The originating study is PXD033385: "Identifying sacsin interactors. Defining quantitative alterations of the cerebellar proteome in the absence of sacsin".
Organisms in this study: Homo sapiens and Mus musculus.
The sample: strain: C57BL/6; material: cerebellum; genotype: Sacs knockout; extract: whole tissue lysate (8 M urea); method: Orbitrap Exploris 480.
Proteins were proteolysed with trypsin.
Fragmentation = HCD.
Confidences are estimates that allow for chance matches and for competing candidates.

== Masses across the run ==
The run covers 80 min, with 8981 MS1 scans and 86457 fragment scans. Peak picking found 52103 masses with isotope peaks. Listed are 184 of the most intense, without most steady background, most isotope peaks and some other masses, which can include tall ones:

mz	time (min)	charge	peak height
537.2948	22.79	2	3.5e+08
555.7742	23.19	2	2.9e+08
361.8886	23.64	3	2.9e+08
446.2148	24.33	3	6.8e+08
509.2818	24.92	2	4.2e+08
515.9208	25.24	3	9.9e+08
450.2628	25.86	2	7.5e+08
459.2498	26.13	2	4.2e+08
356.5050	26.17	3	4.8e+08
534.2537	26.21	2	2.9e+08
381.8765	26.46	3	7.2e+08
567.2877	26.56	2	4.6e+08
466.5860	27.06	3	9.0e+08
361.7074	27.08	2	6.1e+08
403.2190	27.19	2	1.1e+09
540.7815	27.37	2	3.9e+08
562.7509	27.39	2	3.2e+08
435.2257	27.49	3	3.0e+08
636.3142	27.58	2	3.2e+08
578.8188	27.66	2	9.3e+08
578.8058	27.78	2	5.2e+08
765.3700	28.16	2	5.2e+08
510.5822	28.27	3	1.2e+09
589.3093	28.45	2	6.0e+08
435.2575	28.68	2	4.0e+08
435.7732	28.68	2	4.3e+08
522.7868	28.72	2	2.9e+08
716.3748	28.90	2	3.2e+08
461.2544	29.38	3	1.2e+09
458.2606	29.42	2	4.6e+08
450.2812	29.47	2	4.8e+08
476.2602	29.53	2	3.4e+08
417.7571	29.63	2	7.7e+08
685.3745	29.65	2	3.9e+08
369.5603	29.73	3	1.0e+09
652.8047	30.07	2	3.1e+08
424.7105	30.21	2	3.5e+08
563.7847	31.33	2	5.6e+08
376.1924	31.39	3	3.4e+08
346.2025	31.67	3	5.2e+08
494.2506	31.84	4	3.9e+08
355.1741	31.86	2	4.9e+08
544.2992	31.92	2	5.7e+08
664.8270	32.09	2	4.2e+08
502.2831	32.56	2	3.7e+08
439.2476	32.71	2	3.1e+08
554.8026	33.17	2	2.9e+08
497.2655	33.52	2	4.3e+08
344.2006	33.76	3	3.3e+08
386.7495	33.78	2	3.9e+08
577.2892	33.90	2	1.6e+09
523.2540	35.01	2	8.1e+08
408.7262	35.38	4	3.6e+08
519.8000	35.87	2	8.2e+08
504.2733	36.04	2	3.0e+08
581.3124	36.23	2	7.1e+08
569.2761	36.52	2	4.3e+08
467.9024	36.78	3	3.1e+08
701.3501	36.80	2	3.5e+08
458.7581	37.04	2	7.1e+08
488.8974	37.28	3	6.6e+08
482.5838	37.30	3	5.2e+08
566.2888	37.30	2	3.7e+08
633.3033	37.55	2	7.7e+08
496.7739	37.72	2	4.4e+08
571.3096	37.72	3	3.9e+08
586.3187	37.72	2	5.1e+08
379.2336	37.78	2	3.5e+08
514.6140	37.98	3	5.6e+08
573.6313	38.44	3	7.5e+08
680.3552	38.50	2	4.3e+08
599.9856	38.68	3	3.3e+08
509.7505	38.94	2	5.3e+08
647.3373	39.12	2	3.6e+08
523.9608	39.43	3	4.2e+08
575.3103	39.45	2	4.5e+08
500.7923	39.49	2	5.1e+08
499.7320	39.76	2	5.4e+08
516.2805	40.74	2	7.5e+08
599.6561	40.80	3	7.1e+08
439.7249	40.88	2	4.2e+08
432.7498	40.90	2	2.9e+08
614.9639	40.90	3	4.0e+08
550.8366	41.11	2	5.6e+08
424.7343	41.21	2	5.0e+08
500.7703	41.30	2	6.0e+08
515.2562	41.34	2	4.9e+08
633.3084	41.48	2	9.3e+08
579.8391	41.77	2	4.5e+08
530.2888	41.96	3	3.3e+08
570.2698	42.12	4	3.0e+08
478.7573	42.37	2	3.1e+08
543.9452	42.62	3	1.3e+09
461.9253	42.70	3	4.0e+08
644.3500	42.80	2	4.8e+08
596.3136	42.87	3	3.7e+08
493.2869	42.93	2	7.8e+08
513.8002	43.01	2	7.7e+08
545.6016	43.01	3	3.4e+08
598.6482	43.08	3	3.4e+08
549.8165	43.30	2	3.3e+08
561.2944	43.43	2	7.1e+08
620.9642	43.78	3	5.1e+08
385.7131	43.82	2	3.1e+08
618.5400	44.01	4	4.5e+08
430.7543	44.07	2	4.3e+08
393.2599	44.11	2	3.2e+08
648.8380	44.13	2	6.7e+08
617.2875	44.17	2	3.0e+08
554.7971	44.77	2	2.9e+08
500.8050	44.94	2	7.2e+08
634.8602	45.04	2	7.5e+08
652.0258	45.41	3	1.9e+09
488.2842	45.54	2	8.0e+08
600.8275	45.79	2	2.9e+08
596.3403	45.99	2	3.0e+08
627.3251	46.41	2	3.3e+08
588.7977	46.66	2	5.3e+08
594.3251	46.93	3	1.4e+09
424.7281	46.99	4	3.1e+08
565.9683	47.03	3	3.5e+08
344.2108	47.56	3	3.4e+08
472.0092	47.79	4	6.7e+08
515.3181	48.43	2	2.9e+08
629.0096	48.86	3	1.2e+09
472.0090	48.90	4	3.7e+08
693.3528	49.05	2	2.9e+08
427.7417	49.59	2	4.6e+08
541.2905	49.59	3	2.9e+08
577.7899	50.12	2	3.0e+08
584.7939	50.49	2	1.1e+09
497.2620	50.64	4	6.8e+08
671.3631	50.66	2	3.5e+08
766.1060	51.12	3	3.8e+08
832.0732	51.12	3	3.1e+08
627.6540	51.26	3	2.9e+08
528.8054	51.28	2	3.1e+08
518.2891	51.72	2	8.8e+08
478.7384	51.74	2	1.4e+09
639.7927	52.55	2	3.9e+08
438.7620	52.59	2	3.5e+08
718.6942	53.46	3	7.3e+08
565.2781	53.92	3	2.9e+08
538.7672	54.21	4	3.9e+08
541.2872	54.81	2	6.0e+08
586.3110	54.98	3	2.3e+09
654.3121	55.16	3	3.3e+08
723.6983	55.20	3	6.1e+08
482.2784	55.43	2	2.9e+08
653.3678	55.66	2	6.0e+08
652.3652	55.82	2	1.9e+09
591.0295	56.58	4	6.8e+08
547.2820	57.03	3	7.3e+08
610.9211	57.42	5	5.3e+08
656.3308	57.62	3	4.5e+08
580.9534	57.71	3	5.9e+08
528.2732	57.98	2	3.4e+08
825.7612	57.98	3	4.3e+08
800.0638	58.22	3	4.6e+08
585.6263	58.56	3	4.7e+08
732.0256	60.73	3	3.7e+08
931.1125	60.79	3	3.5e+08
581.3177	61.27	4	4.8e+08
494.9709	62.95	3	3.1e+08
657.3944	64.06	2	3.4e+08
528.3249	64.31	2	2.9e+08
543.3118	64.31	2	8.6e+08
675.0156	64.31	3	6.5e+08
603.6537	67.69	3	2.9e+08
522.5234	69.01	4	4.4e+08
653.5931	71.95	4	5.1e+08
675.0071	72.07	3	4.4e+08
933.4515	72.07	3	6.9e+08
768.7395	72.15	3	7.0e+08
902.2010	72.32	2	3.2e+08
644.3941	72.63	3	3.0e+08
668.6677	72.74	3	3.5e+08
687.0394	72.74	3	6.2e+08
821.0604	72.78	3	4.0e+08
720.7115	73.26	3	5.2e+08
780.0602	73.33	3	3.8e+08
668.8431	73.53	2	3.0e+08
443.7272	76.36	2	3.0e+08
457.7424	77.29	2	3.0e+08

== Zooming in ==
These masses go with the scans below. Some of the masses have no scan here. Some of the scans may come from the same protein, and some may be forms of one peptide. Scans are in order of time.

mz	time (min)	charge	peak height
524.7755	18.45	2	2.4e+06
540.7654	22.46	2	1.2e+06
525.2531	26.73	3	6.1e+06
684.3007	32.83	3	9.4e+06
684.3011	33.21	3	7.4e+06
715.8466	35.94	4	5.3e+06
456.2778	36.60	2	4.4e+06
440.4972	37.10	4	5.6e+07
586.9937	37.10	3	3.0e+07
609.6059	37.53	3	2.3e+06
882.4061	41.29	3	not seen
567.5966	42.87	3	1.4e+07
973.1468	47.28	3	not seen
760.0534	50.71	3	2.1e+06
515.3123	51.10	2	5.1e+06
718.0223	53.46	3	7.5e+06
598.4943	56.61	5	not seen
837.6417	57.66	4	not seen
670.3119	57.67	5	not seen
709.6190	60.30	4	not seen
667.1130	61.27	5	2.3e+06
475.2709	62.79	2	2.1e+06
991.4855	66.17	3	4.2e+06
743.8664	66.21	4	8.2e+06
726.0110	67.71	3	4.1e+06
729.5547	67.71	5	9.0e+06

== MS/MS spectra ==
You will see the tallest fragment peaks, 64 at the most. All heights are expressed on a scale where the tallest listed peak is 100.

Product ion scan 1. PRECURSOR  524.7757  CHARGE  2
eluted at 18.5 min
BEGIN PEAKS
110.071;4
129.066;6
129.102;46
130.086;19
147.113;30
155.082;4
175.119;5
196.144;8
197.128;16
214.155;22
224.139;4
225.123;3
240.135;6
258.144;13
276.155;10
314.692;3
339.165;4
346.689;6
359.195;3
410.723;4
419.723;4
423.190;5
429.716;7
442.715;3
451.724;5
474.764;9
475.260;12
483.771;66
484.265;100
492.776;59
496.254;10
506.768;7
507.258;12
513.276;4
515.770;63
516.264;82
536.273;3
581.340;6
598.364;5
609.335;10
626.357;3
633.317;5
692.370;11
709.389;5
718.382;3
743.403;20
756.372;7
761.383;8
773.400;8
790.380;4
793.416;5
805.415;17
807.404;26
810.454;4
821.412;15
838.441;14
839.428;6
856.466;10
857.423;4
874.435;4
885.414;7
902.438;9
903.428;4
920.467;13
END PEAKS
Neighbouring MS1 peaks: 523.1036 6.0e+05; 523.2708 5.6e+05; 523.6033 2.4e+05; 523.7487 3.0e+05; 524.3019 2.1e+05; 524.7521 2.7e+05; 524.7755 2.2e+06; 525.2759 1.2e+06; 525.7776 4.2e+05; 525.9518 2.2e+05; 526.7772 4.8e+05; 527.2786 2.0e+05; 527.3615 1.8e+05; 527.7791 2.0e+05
Peaks accounted for:
129.102  y1-H2O+
130.086  y1-NH3+
147.113  y1+
214.155  a2+
224.139  b2-H2O+
225.123  b2-NH3+
258.144  y2-H2O+
276.155  y2+
314.692  y5-CH4SO++
339.165  b3-H2O+
346.689  y5++
359.195  y3-CH4SO+
423.190  y3+
442.715  b7-H2O++
451.724  b7++
492.776  prec-CH4SO++
496.254  b4-NH3+
513.276  b4+
515.770  prec-H2O++
516.264  prec-NH3++
536.273  y4+
598.364  a5+
609.335  b5-NH3+
626.357  b5+
692.370  y5+
743.403  y6-CH4SO+
756.372  b6-NH3+
773.400  b6+
790.380  y6-NH3+
807.404  y6+
838.441  b7-CH4SO+
885.414  b7-NH3+
902.438  b7+
Rank 1: QIDRIM[+15.9949]EK, probability 0.99
Source protein: Synaptosomal-associated protein 25 (Snap25, P60879)

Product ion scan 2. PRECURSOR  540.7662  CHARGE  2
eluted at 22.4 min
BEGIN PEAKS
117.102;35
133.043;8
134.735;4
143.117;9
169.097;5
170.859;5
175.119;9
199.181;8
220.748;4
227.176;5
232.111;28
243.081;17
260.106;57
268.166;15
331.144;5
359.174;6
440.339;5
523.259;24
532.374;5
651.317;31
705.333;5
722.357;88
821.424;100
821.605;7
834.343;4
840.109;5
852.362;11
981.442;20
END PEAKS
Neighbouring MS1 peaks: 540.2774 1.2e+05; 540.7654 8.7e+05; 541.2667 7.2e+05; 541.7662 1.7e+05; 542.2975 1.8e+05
Peaks accounted for:
133.043  immonium C(cam)
175.119  y1+
232.111  a2+
260.106  b2+
331.144  int C[+57.0215]VA
359.174  b3+
523.259  y4+
651.317  y5+
705.333  y6-NH3+
722.357  y6+
821.424  y7+
981.442  y8+
Rank 1: VC[+57.0215]VAQGYQR, probability 0.99
Source protein: Testican-2 (Spock2, Q9ER58)

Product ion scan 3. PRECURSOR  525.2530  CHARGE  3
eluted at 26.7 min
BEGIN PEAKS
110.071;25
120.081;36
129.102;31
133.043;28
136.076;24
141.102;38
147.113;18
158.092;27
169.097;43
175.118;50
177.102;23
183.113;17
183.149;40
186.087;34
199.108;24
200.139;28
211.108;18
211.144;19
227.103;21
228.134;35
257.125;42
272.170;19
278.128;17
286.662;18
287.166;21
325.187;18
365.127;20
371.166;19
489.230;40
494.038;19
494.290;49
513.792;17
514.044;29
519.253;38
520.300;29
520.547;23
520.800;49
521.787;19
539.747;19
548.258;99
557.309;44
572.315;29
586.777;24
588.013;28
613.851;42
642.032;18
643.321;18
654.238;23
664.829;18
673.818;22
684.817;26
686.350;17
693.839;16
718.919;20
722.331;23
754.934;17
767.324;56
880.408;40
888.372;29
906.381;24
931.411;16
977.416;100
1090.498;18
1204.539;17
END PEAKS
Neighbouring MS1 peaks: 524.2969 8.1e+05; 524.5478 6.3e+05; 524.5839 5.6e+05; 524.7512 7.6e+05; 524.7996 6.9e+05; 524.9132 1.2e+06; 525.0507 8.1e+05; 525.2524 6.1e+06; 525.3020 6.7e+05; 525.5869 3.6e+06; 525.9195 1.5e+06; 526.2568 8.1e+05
Peaks accounted for:
129.102  y1-H2O+
147.113  y1+
200.139  a2+
211.108  b2-NH3+
228.134  b2+
519.253  prec-H2O+++
673.818  y12++
888.372  y7-H2O+
906.381  y7+
977.416  y8+
1090.498  y9+
1204.539  y10+
Rank 1: INAANIAT[+27.9949]DDERDK, probability 0.35
Source protein: Sodium/potassium-transporting ATPase subunit beta-2 (Atp1b2, P14231), if the peptide is right

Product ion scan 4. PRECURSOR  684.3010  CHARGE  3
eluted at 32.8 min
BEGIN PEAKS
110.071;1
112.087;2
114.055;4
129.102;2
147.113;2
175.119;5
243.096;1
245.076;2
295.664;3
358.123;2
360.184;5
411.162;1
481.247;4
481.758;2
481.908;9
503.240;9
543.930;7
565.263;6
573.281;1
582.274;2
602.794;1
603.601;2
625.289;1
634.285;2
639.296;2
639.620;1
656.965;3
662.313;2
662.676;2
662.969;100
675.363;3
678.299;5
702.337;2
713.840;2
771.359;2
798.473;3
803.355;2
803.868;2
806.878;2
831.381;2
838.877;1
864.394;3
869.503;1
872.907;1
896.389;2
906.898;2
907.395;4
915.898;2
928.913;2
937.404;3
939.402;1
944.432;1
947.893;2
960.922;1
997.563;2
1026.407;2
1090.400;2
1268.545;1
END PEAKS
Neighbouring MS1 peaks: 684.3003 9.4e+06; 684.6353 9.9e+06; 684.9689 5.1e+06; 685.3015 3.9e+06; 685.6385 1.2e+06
Peaks accounted for:
112.087  immonium R-NH3
114.055  b1+
175.119  y1+
243.096  b2+
295.664  y4++
358.123  b3+
360.184  y5++
481.247  y7++
565.263  y13+++
602.794  y9++
603.601  y14+++
662.969  prec-CH4SO+++
678.299  prec-H2O+++
702.337  y5-NH3+
803.355  y12-NH3++
831.381  y6-NH3+
838.877  y13-NH3++
896.389  y14-NH3++
1026.407  b9-CH4SO+
1090.400  b9+
Rank 1: [+42.0106]-AEDADM[+15.9949]RNELEEMQRR, probability 0.99
Source protein: Synaptosomal-associated protein 25 (Snap25, P60879)

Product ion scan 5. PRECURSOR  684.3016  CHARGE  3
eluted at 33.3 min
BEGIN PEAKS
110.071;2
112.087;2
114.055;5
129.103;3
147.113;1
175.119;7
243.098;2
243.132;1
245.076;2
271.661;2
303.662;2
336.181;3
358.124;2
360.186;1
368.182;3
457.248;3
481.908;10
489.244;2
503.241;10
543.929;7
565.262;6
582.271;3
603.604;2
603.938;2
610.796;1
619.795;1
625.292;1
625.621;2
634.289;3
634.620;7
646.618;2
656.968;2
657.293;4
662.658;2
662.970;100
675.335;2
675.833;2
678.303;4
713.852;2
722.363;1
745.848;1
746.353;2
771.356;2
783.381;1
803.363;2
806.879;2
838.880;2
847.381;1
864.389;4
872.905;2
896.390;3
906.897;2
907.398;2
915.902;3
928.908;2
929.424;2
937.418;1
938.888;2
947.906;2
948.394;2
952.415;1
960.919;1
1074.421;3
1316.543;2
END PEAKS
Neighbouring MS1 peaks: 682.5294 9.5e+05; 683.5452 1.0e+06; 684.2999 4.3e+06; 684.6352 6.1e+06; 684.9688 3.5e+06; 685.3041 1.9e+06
Same precursor as scan 4 and at about the same time. A modification may sit on another residue here, which would move the fragments between the two sites. The peaks in common include that scan's b1+, b2+, b3+, y1+, y13+++ and y14+++.
Peaks accounted for:
112.087  immonium R-NH3
114.055  b1+
175.119  y1+
243.098  b2+
271.661  y4-CH4SO++
303.662  y4++
336.181  y5-CH4SO++
358.124  b3+
368.182  y5++
457.248  y7-CH4SO++
489.244  y7++
565.262  y13+++
603.604  y14+++
603.938  y14+++ isotope
646.618  y15+++
662.970  prec-CH4SO+++
678.303  prec-H2O+++
745.848  y11-NH3++
746.353  y11-NH3++ isotope
803.363  y12-NH3++
838.880  y13-NH3++
896.390  y14-NH3++
938.888  b15++
960.919  y15-NH3++
1074.421  b9+
1316.543  b11+
Rank 1: [+42.0106]-AEDADMRNELEEM[+15.9949]QRR, probability 0.99
Source protein: Synaptosomal-associated protein 25 (Snap25, P60879)

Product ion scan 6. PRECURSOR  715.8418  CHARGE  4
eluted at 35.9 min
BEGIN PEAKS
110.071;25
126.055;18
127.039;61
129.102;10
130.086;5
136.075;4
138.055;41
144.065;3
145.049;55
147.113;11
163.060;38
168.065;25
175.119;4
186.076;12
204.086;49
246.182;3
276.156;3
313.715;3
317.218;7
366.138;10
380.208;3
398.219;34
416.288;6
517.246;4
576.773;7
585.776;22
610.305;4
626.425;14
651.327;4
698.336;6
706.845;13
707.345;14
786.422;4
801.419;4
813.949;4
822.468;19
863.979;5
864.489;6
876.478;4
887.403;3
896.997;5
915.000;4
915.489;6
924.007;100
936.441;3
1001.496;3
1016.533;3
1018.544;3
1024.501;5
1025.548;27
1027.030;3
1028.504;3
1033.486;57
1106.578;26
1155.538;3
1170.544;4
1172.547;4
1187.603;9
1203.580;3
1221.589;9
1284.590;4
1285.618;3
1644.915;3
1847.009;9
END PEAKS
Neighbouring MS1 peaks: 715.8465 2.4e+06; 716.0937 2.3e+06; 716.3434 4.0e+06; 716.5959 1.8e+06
Peaks accounted for:
110.071  immonium H
129.102  y1-H2O+
130.086  y1-NH3+
136.075  immonium Y
138.055  HexNAc fragment
144.065  HexNAc fragment
147.113  y1+
168.065  HexNAc-2H2O
186.076  HexNAc-H2O
204.086  HexNAc
246.182  y2+
313.715  y6++
317.218  y3+
366.138  HexHexNAc
416.288  y4+
626.425  y6+
822.468  Y0++
924.007  Y1++
1001.496  b8-NH3+
1025.548  Y2++
1106.578  Y3++
1187.603  Y4++
1847.009  Y1+
Rank 1: KFHVN[+1216.4229]YTQPLVAVK, probability 0.90
Source protein: Sodium/potassium-transporting ATPase subunit beta-2 (Atp1b2, P14231)

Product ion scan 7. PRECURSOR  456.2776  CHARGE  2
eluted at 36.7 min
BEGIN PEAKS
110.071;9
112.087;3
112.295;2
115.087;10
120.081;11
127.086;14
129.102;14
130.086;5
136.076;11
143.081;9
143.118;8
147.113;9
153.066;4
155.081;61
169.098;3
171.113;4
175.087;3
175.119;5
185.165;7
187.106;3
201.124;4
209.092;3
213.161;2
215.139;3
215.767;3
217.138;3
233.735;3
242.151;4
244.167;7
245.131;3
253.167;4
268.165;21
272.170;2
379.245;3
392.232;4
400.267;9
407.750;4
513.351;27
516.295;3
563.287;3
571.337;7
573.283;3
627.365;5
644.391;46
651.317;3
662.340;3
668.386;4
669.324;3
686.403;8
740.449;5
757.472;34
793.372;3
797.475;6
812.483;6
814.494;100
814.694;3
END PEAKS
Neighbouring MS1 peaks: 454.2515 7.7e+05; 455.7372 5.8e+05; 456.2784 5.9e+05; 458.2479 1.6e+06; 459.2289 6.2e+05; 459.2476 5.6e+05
Peaks accounted for:
112.087  immonium R-NH3
127.086  a2+
129.102  y1-H2O+
130.086  y1-NH3+
143.118  int GL-CO
147.113  y1+
155.081  b2+
171.113  int GL
217.138  int LM-CO
244.167  y2+
245.131  int LM
268.165  b3+
379.245  y6++
400.267  y3+
407.750  y7++
513.351  y4+
627.365  y5-NH3+
644.391  y5+
668.386  b6+
740.449  y6-NH3+
757.472  y6+
797.475  y7-NH3+
814.494  y7+
Rank 1: PGLMIRPK, probability 0.99
Source protein: Sodium/potassium-transporting ATPase subunit beta-2 (Atp1b2, P14231)

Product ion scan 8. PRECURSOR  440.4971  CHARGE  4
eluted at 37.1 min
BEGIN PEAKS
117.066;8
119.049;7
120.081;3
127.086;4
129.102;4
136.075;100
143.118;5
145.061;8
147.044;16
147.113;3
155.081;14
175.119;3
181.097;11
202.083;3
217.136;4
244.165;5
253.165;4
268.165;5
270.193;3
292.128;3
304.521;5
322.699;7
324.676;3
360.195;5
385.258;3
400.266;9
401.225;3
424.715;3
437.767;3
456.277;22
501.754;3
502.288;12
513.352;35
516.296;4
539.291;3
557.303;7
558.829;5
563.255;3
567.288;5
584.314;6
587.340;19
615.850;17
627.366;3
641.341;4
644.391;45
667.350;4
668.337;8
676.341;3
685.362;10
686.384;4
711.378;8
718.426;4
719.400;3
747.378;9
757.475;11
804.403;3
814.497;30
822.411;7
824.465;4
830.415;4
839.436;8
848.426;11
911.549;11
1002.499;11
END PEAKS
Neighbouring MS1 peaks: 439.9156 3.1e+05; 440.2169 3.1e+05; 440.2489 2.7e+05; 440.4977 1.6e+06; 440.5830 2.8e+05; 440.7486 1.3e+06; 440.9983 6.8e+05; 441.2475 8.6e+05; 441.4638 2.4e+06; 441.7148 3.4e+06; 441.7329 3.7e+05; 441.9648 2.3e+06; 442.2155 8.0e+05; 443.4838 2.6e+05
Against scan 7, the neutral mass is about 847.42 Da heavier. The peaks in common include that scan's y1+, y2+, y3+, y4+, y5+, y6+ and y7+. Shifted by that mass: scan 7's b2+ to 1002.499 (b9+ here).
Peaks accounted for:
127.086  int PG-CO
129.102  y1-H2O+
136.075  immonium Y
147.113  y1+
155.081  int PG
244.165  y2+
253.165  y6+++
268.165  int PGL
270.193  int RL
292.128  b2+
304.521  y8+++
322.699  y5++
400.266  y3+
424.715  b7++
456.277  y8++
501.754  b9++
513.352  y4+
563.255  b4+
627.366  y5-NH3+
644.391  y5+
676.341  b5+
747.378  b6+
757.475  y6+
814.497  y7+
830.415  b7-H2O+
848.426  b7+
911.549  y8+
1002.499  b9+
Rank 1: YQDRLATPGLMIRPK, probability 0.99
Source protein: Sodium/potassium-transporting ATPase subunit beta-2 (Atp1b2, P14231)

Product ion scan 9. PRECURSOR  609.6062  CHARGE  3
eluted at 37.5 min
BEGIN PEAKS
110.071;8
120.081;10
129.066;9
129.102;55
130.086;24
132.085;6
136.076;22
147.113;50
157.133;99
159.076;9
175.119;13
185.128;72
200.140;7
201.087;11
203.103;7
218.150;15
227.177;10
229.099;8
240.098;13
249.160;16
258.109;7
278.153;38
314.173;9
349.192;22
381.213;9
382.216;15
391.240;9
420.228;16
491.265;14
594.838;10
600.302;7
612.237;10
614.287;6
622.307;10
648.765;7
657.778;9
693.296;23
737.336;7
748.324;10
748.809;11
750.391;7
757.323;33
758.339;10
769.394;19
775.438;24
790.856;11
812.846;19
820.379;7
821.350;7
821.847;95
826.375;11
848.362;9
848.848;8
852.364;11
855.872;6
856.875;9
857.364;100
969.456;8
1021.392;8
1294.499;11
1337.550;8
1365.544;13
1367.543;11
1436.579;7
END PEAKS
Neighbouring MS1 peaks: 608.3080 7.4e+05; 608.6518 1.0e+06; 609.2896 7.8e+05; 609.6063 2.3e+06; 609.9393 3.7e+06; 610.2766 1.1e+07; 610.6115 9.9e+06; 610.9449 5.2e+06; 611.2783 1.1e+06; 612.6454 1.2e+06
Peaks accounted for:
129.102  y1-H2O+
130.086  y1-NH3+
136.076  immonium Y
147.113  y1+
157.133  a2+
185.128  b2+
201.087  int AE
240.098  int EQ-H2O
258.109  int EQ
278.153  y2+
314.173  b3+
349.192  y3+
657.778  y11++
693.296  y12++
748.324  y13-H2O++
748.809  y13-NH3++
757.323  y13++
812.846  y14-H2O++
821.847  y14++
848.362  y15-H2O++
848.848  y15-NH3++
857.364  y15++
Rank 1: LAEQAERYDDM[+15.9949]AS[-18.0106]AMK, probability 0.25; else LAEQAE[-18.0106]RYDDM[+15.9949]ASAMK, probability 0.25; else LAEQAERYD[-18.0106]DM[+15.9949]ASAMK, probability 0.20; else LAEQAERYDD[-18.0106]M[+15.9949]ASAMK, probability 0.15
Source protein: 14-3-3 protein eta (Ywhah, P68510)

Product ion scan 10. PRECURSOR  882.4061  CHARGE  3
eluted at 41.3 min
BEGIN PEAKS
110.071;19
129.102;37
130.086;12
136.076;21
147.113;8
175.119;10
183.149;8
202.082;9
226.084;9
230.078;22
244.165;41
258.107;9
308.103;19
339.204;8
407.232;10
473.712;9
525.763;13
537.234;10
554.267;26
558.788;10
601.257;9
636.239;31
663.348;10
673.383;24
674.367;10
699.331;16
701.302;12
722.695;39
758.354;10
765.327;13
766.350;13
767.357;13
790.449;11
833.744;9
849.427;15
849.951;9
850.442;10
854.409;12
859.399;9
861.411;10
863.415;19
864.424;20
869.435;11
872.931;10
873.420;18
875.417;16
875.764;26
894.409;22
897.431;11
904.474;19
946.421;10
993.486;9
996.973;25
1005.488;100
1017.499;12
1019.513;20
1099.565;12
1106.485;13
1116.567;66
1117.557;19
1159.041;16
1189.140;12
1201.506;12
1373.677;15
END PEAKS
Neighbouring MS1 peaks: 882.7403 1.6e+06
Peaks accounted for:
129.102  y1-H2O+
130.086  y1-NH3+
136.076  immonium Y
147.113  y1+
202.082  a2+
230.078  b2+
244.165  y2+
258.107  int EQ
308.103  int C[+47.9847]R
407.232  y3+
473.712  b8++
558.788  y10++
636.239  b5+
701.302  b11++
765.327  b12++
766.350  int PGRYYE
790.449  y7+
904.474  y8+
946.421  b8+
996.973  y17-NH3++
1005.488  y17++
1019.513  y9+
1116.567  y10+
1159.041  y19++
1201.506  b20++
1373.677  y12+
Rank 1: NDVC[+47.9847]RPGRYYEQPDNGVLNYPK, probability 0.85
Source protein: Sodium/potassium-transporting ATPase subunit beta-2 (Atp1b2, P14231)

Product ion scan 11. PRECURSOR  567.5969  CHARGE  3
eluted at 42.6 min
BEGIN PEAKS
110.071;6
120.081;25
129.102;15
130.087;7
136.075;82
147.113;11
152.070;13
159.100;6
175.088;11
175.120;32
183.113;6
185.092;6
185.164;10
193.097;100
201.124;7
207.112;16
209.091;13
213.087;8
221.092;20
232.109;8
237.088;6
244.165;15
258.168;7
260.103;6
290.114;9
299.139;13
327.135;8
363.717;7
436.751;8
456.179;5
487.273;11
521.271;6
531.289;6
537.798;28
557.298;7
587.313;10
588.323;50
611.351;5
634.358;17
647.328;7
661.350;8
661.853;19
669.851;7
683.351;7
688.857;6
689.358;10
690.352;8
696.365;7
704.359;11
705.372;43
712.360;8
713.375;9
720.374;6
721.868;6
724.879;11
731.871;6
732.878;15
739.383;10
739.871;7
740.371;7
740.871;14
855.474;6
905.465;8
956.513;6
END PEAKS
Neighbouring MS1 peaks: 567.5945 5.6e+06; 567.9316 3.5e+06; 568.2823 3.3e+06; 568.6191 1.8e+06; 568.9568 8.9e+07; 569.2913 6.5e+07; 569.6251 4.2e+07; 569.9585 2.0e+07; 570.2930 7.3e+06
Peaks accounted for:
129.102  y1-H2O+
130.087  y1-NH3+
136.075  immonium Y
147.113  y1+
244.165  y2+
299.139  a2+
327.135  b2+
456.179  b3+
521.271  y4+
634.358  y5+
905.465  y8+
Rank 1: YYEQPDN[+0.9840]GVLNYPK, probability 0.85
Source protein: Sodium/potassium-transporting ATPase subunit beta-2 (Atp1b2, P14231)

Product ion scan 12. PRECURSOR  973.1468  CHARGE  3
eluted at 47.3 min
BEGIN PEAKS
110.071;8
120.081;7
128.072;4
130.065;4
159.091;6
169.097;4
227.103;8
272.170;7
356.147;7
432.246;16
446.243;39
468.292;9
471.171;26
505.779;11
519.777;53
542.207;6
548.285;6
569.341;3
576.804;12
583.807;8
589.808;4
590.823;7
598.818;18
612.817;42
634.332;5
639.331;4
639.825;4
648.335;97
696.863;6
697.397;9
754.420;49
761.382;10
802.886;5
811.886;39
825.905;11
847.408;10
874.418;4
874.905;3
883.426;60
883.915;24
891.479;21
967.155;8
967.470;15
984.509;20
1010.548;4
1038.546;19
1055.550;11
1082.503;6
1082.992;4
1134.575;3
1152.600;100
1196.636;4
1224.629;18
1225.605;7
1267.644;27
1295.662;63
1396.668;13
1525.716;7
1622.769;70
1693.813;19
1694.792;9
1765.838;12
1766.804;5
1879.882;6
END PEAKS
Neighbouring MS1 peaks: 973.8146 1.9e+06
Peaks accounted for:
110.071  immonium H
120.081  immonium F
159.091  immonium W
169.097  int AP
227.103  int PE
272.170  y2+
356.147  int PEE
446.243  b7++
468.292  y4+
471.171  int PEED
519.777  b8++
569.341  y5+
576.804  y12++
612.817  b9++
639.331  b10-H2O++
639.825  b10-NH3++
648.335  b10++
696.863  b11++
697.397  y7+
754.420  b6+
761.382  b12++
802.886  y16-H2O++
811.886  y16++
825.905  b13++
847.408  y17++
874.418  b14-H2O++
874.905  b14-NH3++
883.426  b14++
891.479  b7+
967.470  b16++
984.509  y10+
1010.548  a8+
1038.546  b8+
1055.550  y11+
1082.503  b18++
1152.600  y12+
1196.636  a9+
1224.629  b9+
1295.662  b10+
1396.668  y14+
1525.716  y15+
1622.769  y16+
1693.813  y17+
1765.838  b14+
1879.882  y18+
Rank 1: RLIQQDHFWAPEEDPATEGGATPVPR, probability 0.99
Source protein: Capping protein, Arp2/3 and myosin-I linker protein 2 (Carmil2, Q3V3V9)

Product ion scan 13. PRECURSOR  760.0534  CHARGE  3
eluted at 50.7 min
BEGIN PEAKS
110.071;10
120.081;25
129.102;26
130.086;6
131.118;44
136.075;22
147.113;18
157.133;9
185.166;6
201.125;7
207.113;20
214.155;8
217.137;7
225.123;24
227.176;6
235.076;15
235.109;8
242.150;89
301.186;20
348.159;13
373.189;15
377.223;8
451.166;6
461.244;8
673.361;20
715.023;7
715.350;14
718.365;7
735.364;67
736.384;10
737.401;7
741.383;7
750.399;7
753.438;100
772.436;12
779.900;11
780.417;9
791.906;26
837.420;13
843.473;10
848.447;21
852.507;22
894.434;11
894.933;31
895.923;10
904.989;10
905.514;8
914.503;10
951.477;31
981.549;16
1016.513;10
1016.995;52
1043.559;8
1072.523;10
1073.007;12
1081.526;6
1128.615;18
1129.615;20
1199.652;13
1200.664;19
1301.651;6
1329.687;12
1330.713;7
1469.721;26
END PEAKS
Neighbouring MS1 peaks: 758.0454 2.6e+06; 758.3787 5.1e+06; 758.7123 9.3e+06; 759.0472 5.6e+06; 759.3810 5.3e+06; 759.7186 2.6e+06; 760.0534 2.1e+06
Peaks accounted for:
129.102  y1-H2O+
130.086  y1-NH3+
136.075  immonium Y
147.113  y1+
207.113  a2+
235.109  b2+
242.150  int AAV
348.159  int SM[+15.9949]I
451.166  b4-H2O+
461.244  int SM[+15.9949]IL
673.361  y6+
735.364  y14++
772.436  y7+
791.906  y15++
843.473  y8+
848.447  y16++
904.989  y17++
914.503  y9+
1469.721  y14+
Rank 1: AYSM[+15.9949]ILLPAEEEAAVGTRPDK selected as M+1, probability 0.99
Source protein: Capping protein, Arp2/3 and myosin-I linker protein 2 (Carmil2, Q3V3V9)

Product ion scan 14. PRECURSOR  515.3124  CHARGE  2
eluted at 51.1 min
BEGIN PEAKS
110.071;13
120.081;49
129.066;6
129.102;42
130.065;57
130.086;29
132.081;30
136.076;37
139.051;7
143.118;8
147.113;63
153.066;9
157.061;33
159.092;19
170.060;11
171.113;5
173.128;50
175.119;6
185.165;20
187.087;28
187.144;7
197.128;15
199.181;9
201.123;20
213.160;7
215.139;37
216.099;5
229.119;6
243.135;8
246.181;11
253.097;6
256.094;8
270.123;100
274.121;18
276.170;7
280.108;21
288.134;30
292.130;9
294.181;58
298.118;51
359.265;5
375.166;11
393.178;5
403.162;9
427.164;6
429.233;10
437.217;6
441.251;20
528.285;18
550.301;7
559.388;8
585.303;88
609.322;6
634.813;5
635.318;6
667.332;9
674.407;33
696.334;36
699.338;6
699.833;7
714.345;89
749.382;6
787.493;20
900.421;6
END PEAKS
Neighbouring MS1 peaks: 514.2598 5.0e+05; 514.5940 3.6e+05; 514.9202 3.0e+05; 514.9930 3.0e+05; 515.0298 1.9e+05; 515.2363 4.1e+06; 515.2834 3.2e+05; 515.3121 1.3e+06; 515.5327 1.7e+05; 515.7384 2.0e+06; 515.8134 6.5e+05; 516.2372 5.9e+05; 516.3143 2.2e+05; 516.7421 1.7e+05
Peaks accounted for:
129.102  y1-H2O+
130.086  y1-NH3+
147.113  y1+
215.139  a2+
243.135  b2+
246.181  y2+
359.265  y3+
559.388  y5+
674.407  y6+
787.493  y7+
Rank 1: ELIDTVLVK, probability 0.99
Source protein: Baculoviral IAP repeat-containing protein 2 (Birc2, Q62210)

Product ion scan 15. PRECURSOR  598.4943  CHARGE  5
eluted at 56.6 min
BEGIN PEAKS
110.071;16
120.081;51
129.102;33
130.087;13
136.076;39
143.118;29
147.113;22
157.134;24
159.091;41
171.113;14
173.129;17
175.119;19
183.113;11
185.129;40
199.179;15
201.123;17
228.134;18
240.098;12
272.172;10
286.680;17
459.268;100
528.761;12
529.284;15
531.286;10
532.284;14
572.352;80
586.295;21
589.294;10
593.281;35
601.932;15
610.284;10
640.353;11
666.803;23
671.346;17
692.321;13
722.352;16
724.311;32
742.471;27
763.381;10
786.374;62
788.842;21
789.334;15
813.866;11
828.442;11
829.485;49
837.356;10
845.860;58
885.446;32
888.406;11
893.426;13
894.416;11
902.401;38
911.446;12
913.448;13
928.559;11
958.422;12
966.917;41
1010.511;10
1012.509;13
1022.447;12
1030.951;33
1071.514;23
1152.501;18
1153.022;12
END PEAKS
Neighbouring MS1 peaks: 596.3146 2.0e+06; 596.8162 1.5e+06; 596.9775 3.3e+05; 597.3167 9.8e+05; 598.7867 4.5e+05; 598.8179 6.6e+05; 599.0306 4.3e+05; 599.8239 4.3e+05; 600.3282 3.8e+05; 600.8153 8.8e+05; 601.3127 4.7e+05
Peaks accounted for:
120.081  b2-NH3++
143.118  int GI-CO
171.113  int GI
173.129  int VT-CO
175.119  y1+
183.113  int VT-H2O
201.123  int VT
228.134  int NL
286.680  y5++
459.268  y4+
528.761  b9++
572.352  y5+
586.295  b5+
593.281  b10++
601.932  b15+++
666.803  b11++
724.311  b12++
788.842  b13++
829.485  y8+
845.860  b14++
902.401  b15++
928.559  y9+
966.917  b16++
1022.447  b17-NH3++
1030.951  b17++
Rank 1: RVTNDARENEM[+15.9949]DENLEQVSGIIGNLR, probability 0.99
Source protein: Synaptosomal-associated protein 25 (Snap25, P60879)

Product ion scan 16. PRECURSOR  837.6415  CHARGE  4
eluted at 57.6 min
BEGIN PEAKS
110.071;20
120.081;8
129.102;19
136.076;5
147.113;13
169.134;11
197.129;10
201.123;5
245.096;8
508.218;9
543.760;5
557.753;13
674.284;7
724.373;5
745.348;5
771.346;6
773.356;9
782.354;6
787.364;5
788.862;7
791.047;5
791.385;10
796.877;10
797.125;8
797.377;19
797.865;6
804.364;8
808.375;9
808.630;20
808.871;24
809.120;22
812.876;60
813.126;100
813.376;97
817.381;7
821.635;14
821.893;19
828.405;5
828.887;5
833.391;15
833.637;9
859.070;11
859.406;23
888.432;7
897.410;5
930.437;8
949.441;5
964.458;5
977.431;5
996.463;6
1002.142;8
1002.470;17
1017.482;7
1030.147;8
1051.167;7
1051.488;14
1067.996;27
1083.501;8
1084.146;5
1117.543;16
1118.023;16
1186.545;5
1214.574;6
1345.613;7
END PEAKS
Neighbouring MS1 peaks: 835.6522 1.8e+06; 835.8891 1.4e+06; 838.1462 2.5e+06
Peaks accounted for:
110.071  immonium H
120.081  immonium F
129.102  y1-H2O+
147.113  y1+
169.134  a2+
197.129  b2+
557.753  b10++
674.284  int PM[+15.9949]NTVD
745.348  y18+++
773.356  b7+
791.047  y19+++
791.385  y19+++ isotope
812.876  y27++++
813.126  y27++++ isotope
813.376  y27++++ 2nd isotope
833.391  prec-NH3++++
833.637  prec-NH3++++ isotope
859.070  y21+++
859.406  y21+++ isotope
888.432  y14++
897.410  y22+++
930.437  y23+++
949.441  b16-NH3++
977.431  b9+
1002.142  y25+++
1002.470  y25+++ isotope
1017.482  y16++
1051.167  y26+++
1067.996  y17++
1083.501  y27+++
1117.543  y18++
1214.574  y20++
1345.613  y22++
Rank 1: VPM[+15.9949]NTVDFGHVTEEWRDLQSAEKEEQEK, probability 0.90
Source protein: Synaptotagmin-1 (Syt1, P46096)

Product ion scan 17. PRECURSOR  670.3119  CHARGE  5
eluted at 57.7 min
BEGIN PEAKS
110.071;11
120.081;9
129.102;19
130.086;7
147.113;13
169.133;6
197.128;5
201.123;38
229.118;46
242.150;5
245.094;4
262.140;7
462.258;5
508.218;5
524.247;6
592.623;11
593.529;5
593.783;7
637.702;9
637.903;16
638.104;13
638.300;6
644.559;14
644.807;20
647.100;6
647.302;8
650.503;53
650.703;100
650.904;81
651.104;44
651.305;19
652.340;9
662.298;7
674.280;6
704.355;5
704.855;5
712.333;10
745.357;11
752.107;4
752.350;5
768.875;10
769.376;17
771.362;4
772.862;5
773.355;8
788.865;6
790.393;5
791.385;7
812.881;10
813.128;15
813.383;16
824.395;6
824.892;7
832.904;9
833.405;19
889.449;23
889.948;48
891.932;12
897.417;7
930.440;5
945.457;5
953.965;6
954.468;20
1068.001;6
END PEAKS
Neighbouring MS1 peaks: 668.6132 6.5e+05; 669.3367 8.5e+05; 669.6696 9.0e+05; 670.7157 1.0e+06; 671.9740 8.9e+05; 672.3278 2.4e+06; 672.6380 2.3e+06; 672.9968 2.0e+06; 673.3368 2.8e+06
Same neutral mass as scan 16, at another charge and at about the same time. Shared peaks include that scan's b2+, b7+, y1+, y17++, y18+++, y22+++ and y23+++.
Peaks accounted for:
110.071  immonium H
120.081  immonium F
129.102  y1-H2O+
130.086  y1-NH3+
147.113  y1+
169.133  a2+
197.128  b2+
592.623  y14+++
650.503  y27^5
650.703  y27^5 isotope
650.904  y27^5 2nd isotope
651.104  y27^5 3rd isotope
662.298  y5+
712.333  y17+++
745.357  y18+++
773.355  b7+
790.393  y6+
897.417  y22+++
930.440  y23+++
1068.001  y17++
Rank 1: VPM[+15.9949]NTVDFGHVTEEWRDLQSAEKEEQEK, probability 0.90
Source protein: Synaptotagmin-1 (Syt1, P46096)

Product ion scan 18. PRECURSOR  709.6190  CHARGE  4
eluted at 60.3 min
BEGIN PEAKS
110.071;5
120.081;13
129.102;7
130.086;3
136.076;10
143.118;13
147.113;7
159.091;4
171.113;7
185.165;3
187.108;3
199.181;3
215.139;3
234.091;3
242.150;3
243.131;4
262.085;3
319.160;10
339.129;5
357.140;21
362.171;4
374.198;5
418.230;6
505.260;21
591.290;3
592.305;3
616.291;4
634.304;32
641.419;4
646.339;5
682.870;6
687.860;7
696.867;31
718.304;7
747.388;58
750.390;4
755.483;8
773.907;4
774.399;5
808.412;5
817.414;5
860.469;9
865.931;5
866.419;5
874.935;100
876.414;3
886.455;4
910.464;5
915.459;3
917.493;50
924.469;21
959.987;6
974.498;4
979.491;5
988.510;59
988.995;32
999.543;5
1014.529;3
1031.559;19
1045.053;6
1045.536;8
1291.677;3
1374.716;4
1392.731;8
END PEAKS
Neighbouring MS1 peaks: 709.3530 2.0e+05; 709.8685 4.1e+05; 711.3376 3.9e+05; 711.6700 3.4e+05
Peaks accounted for:
129.102  y1-H2O+
130.086  y1-NH3+
136.076  immonium Y
143.118  int VA-CO
147.113  y1+
171.113  int VA
187.108  int SV
242.150  int AGI
319.160  y3+
357.140  int PGSD
362.171  int PYT
374.198  y7++
418.230  y4+
505.260  y5+
616.291  y6-H2O+
634.304  y6+
646.339  b12++
687.860  b13-H2O++
696.867  b13++
747.388  y7+
750.390  b7+
773.907  b15++
808.412  b16-H2O++
817.414  b16++
860.469  y8+
865.931  b17-H2O++
866.419  b17-NH3++
874.935  b17++
915.459  b18-H2O++
917.493  y9+
924.469  b18++
959.987  b19++
979.491  b20-H2O++
1014.529  b10-NH3+
1031.559  b10+
1291.677  b12+
1374.716  y27++
1392.731  b13+
Rank 1: SGAYSRKPALPYTPGSDVAGIIESVGDK, probability 0.99
Source protein: Quinone oxidoreductase (Cryz, P47199)

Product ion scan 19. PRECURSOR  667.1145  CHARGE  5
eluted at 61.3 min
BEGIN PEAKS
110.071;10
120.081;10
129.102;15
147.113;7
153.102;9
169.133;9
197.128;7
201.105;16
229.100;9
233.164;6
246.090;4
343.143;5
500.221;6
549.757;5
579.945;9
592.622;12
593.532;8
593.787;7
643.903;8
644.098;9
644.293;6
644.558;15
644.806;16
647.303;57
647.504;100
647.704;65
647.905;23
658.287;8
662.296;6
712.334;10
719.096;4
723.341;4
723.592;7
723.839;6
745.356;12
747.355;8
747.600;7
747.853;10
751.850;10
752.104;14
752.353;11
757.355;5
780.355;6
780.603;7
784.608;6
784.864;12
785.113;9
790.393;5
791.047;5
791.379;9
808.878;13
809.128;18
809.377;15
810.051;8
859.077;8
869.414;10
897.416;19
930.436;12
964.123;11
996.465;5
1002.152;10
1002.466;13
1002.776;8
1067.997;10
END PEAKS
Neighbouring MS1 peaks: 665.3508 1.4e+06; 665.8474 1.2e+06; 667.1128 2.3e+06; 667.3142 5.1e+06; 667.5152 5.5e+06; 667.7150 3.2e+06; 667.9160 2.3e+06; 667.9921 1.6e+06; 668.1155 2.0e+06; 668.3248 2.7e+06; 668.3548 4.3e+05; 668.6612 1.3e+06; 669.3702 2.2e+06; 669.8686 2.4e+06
Against scan 17, this peptide measures about 15.99 Da lighter. Recurring here: scan 17's y5+, y6+, y14+++, y17++, y17+++, y18+++, y22+++ and y23+++. Moved by the same mass, divided by the ion's charge: that scan's b7+ to 757.355, y27^5 to 647.303.
Peaks accounted for:
110.071  immonium H
120.081  immonium F
129.102  y1-H2O+
147.113  y1+
169.133  a2+
197.128  b2+
343.143  int PMN
549.757  b10++
592.622  y14+++
644.293  y5-H2O+
647.303  y27^5
647.504  y27^5 isotope
647.704  y27^5 2nd isotope
647.905  y27^5 3rd isotope
658.287  int PMNTVD
662.296  y5+
712.334  y17+++
745.356  y18+++
752.353  b19+++
757.355  b7+
790.393  y6+
791.047  y19+++
791.379  y19+++ isotope
810.051  y20+++
859.077  y21+++
897.416  y22+++
930.436  y23+++
964.123  y24+++
1067.997  y17++
Rank 1: VPMNTVDFGHVTEEWRDLQSAEKEEQEK, probability 0.99
Source protein: Synaptotagmin-1 (Syt1, P46096)

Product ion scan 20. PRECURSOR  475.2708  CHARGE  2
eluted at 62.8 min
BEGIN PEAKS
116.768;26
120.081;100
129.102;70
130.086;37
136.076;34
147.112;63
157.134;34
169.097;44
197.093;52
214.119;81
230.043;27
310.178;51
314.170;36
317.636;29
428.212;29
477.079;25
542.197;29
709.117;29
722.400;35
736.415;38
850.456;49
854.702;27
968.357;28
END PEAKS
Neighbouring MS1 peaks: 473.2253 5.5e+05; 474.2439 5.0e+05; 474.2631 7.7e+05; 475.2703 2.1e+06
Peaks accounted for:
120.081  immonium F
129.102  y1-H2O+
130.086  y1-NH3+
147.112  y1+
197.093  b2-NH3+
214.119  b2+
736.415  y6+
850.456  y7+
Rank 1: VNSLELFK, probability 0.90
Source protein: Coiled-coil domain-containing protein 171 (Ccdc171, E9Q1U1)

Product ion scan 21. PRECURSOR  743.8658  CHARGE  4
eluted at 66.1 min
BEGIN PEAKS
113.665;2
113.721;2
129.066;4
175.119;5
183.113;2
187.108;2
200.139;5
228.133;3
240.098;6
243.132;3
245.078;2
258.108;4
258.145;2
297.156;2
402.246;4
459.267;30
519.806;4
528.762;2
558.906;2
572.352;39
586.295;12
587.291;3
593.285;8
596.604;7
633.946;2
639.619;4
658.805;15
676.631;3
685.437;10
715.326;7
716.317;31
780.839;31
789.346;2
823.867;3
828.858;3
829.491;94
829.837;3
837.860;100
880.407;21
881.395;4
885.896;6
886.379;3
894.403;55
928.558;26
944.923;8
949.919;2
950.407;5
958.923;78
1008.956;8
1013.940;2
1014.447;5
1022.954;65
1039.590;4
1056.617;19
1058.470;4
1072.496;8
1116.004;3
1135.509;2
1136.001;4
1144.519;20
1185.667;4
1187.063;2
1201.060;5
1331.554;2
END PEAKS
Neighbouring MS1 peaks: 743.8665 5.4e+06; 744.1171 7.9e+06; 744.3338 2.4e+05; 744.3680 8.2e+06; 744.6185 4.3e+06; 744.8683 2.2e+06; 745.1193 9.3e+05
Against scan 15, this peptide measures about 16.00 Da lighter. The peaks in common include scan 15's b5+, b9++, b10++, y1+, y4+, y5+, y8+ and y9+. Shifted by that mass, divided by the ion's charge: that scan's b11++ to 658.805, b12++ to 716.317, b13++ to 780.839, b14++ to 837.860, b15++ to 894.403.
Peaks accounted for:
175.119  y1+
187.108  int VS
200.139  int NL-CO
228.133  int NL
240.098  int EQ-H2O
243.132  int LE
245.078  int DE
258.108  int EQ
258.145  int SGI
402.246  y3+
459.267  y4+
519.806  y10-H2O++
528.762  b9++
558.906  b14+++
572.352  y5+
586.295  b5+
593.285  b10++
596.604  b15+++
639.619  b16+++
658.805  b11++
685.437  y6+
715.326  b18+++
716.317  b12++
780.839  b13++
828.858  b14-H2O++
829.491  y8+
837.860  b14++
885.896  b15-NH3++
894.403  b15++
928.558  y9+
949.919  b16-H2O++
950.407  b16-NH3++
958.923  b16++
1013.940  b17-H2O++
1014.447  b17-NH3++
1022.954  b17++
1039.590  y10-NH3+
1056.617  y10+
1072.496  b18++
1116.004  b19++
1135.509  b20-H2O++
1136.001  b20-NH3++
1144.519  b20++
1185.667  y11+
1201.060  b21++
Rank 1: RVTNDARENEMDENLEQVSGIIGNLR, probability 0.99
Source protein: Synaptosomal-associated protein 25 (Snap25, P60879)

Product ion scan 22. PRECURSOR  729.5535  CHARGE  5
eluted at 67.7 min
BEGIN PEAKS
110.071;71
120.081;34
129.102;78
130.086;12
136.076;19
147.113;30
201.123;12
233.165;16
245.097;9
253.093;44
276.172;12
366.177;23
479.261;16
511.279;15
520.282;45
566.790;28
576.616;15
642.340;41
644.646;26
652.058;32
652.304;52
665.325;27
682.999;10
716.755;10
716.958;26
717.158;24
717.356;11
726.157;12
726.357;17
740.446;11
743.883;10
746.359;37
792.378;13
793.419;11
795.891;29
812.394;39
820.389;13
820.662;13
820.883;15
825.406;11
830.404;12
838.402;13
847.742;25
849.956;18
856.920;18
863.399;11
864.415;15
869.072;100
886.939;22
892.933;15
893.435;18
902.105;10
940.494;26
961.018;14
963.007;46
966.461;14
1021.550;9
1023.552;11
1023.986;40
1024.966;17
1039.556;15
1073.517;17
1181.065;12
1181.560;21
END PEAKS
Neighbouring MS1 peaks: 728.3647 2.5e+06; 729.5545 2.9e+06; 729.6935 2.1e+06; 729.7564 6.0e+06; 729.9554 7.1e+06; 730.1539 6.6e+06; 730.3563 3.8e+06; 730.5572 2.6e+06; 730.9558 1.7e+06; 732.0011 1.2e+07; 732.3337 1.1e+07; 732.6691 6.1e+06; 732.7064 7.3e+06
Peaks accounted for:
110.071  immonium H
120.081  immonium F
129.102  y1-H2O+
130.086  y1-NH3+
147.113  y1+
201.123  int TV
245.097  int PM[+15.9949]
253.093  b2+
276.172  int FK
366.177  b3+
479.261  b4+
511.279  b9-H2O++
520.282  b9++
566.790  y9++
576.616  y14+++
644.646  y16+++
665.325  b6+
716.755  prec-CH4SO^5
716.958  prec-CH4SO^5 isotope
717.158  prec-CH4SO^5 2nd isotope
717.356  prec-CH4SO^5 3rd isotope
726.157  prec-NH3^5
726.357  prec-NH3^5 isotope
746.359  y12++
795.891  y13++
812.394  b7+
856.920  b15++
864.415  y14++
869.072  y22+++
892.933  y15++
893.435  y15++ isotope
940.494  b8+
966.461  y16++
1021.550  b9-H2O+
1023.986  y17++
1039.556  b9+
1073.517  y18++
1181.065  y20++
1181.560  y20++ isotope
Rank 1: HDIIGEFKVPM[+15.9949]NTVDFGHVTEEWRDLQSAEK, probability 0.99
Source protein: Synaptotagmin-1 (Syt1, P46096)

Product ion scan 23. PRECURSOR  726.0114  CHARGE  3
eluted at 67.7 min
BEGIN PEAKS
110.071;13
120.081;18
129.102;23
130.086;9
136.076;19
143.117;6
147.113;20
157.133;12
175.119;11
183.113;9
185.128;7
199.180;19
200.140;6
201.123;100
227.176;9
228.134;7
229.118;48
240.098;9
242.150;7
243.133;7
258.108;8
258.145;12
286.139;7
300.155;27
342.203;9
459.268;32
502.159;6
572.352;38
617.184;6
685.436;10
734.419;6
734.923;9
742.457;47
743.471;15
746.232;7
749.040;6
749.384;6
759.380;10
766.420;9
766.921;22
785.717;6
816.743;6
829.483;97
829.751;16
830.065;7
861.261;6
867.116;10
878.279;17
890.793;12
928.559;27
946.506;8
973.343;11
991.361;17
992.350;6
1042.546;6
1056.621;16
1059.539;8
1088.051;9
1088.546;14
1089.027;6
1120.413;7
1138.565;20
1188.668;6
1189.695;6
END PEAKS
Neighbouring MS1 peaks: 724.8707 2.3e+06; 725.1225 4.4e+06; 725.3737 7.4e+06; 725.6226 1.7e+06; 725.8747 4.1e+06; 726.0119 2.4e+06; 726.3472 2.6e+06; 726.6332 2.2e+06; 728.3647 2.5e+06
Compared with scan 15, this peptide measures about 812.42 Da lighter. Shared peaks include scan 15's y1+, y4+, y5+, y8+ and y9+.
Peaks accounted for:
175.119  y1+
258.145  int SGI
459.268  y4+
502.159  b4-H2O+
572.352  y5+
617.184  b5-H2O+
685.436  y6+
742.457  y7+
746.232  b6-H2O+
829.483  y8+
861.261  b7-NH3+
878.279  b7+
928.559  y9+
991.361  b8+
1056.621  y10+
1120.413  b9+
Rank 1: ENEM[+15.9949]DENLEQVSGIIGNLR, probability 0.99
Source protein: Synaptosomal-associated protein 25 (Snap25, P60879)

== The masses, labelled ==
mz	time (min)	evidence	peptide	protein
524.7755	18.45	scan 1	QIDRIM[+15.9949]EK	Snap25
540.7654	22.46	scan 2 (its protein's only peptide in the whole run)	VC[+57.0215]VAQGYQR	Spock2 (rests on one peptide)
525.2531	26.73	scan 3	INAANIAT[+27.9949]DDERDK (only a guess)	Atp1b2, if the peptide is right
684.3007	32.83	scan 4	[+42.0106]-AEDADM[+15.9949]RNELEEMQRR	Snap25
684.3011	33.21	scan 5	[+42.0106]-AEDADMRNELEEM[+15.9949]QRR	Snap25
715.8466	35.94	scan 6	KFHVN[+1216.4229]YTQPLVAVK	Atp1b2
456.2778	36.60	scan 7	PGLMIRPK	Atp1b2
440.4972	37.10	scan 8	YQDRLATPGLMIRPK	Atp1b2
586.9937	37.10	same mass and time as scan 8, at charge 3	YQDRLATPGLMIRPK	Atp1b2
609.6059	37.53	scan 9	LAEQAERYDDM[+15.9949]AS[-18.0106]AMK (site uncertain)	Ywhah
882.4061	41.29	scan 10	NDVC[+47.9847]RPGRYYEQPDNGVLNYPK	Atp1b2
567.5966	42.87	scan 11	YYEQPDN[+0.9840]GVLNYPK	Atp1b2
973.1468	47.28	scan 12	RLIQQDHFWAPEEDPATEGGATPVPR	Carmil2
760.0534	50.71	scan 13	AYSM[+15.9949]ILLPAEEEAAVGTRPDK selected as M+1	Carmil2
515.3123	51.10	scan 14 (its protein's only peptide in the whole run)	ELIDTVLVK	Birc2 (rests on one peptide)
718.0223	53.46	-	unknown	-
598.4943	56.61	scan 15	RVTNDARENEM[+15.9949]DENLEQVSGIIGNLR	Snap25
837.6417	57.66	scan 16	VPM[+15.9949]NTVDFGHVTEEWRDLQSAEKEEQEK	Syt1
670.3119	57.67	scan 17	VPM[+15.9949]NTVDFGHVTEEWRDLQSAEKEEQEK	Syt1
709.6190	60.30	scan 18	SGAYSRKPALPYTPGSDVAGIIESVGDK	Cryz
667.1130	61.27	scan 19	VPMNTVDFGHVTEEWRDLQSAEKEEQEK	Syt1
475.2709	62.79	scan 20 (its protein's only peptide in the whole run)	VNSLELFK	Ccdc171 (rests on one peptide)
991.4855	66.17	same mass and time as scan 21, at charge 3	RVTNDARENEMDENLEQVSGIIGNLR	Snap25
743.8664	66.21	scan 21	RVTNDARENEMDENLEQVSGIIGNLR	Snap25
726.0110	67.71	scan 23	ENEM[+15.9949]DENLEQVSGIIGNLR	Snap25
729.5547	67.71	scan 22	HDIIGEFKVPM[+15.9949]NTVDFGHVTEEWRDLQSAEK	Syt1

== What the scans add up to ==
- Scans 1, 4, 5, 15, 21 and 23: 4 peptides of Synaptosomal-associated protein 25 (Snap25, P60879). These scans cover residues 2-17, 136-161 and 177-184 of its 206 residues.
- Scans 6, 7, 8, 10 and 11: 5 peptides of Sodium/potassium-transporting ATPase subunit beta-2 (Atp1b2, P14231). These scans cover residues 73-87, 126-147 and 234-247 of its 290 residues. Scan 3 may belong here too.
- Scans 12 and 13: 2 peptides of Capping protein, Arp2/3 and myosin-I linker protein 2 (Carmil2, Q3V3V9). These scans cover residues 955-980 and 1062-1082 of its 1296 residues.
- Scans 16, 17, 19 and 22: 2 peptides of Synaptotagmin-1 (Syt1, P46096). These scans cover residues 237-272 of its 421 residues.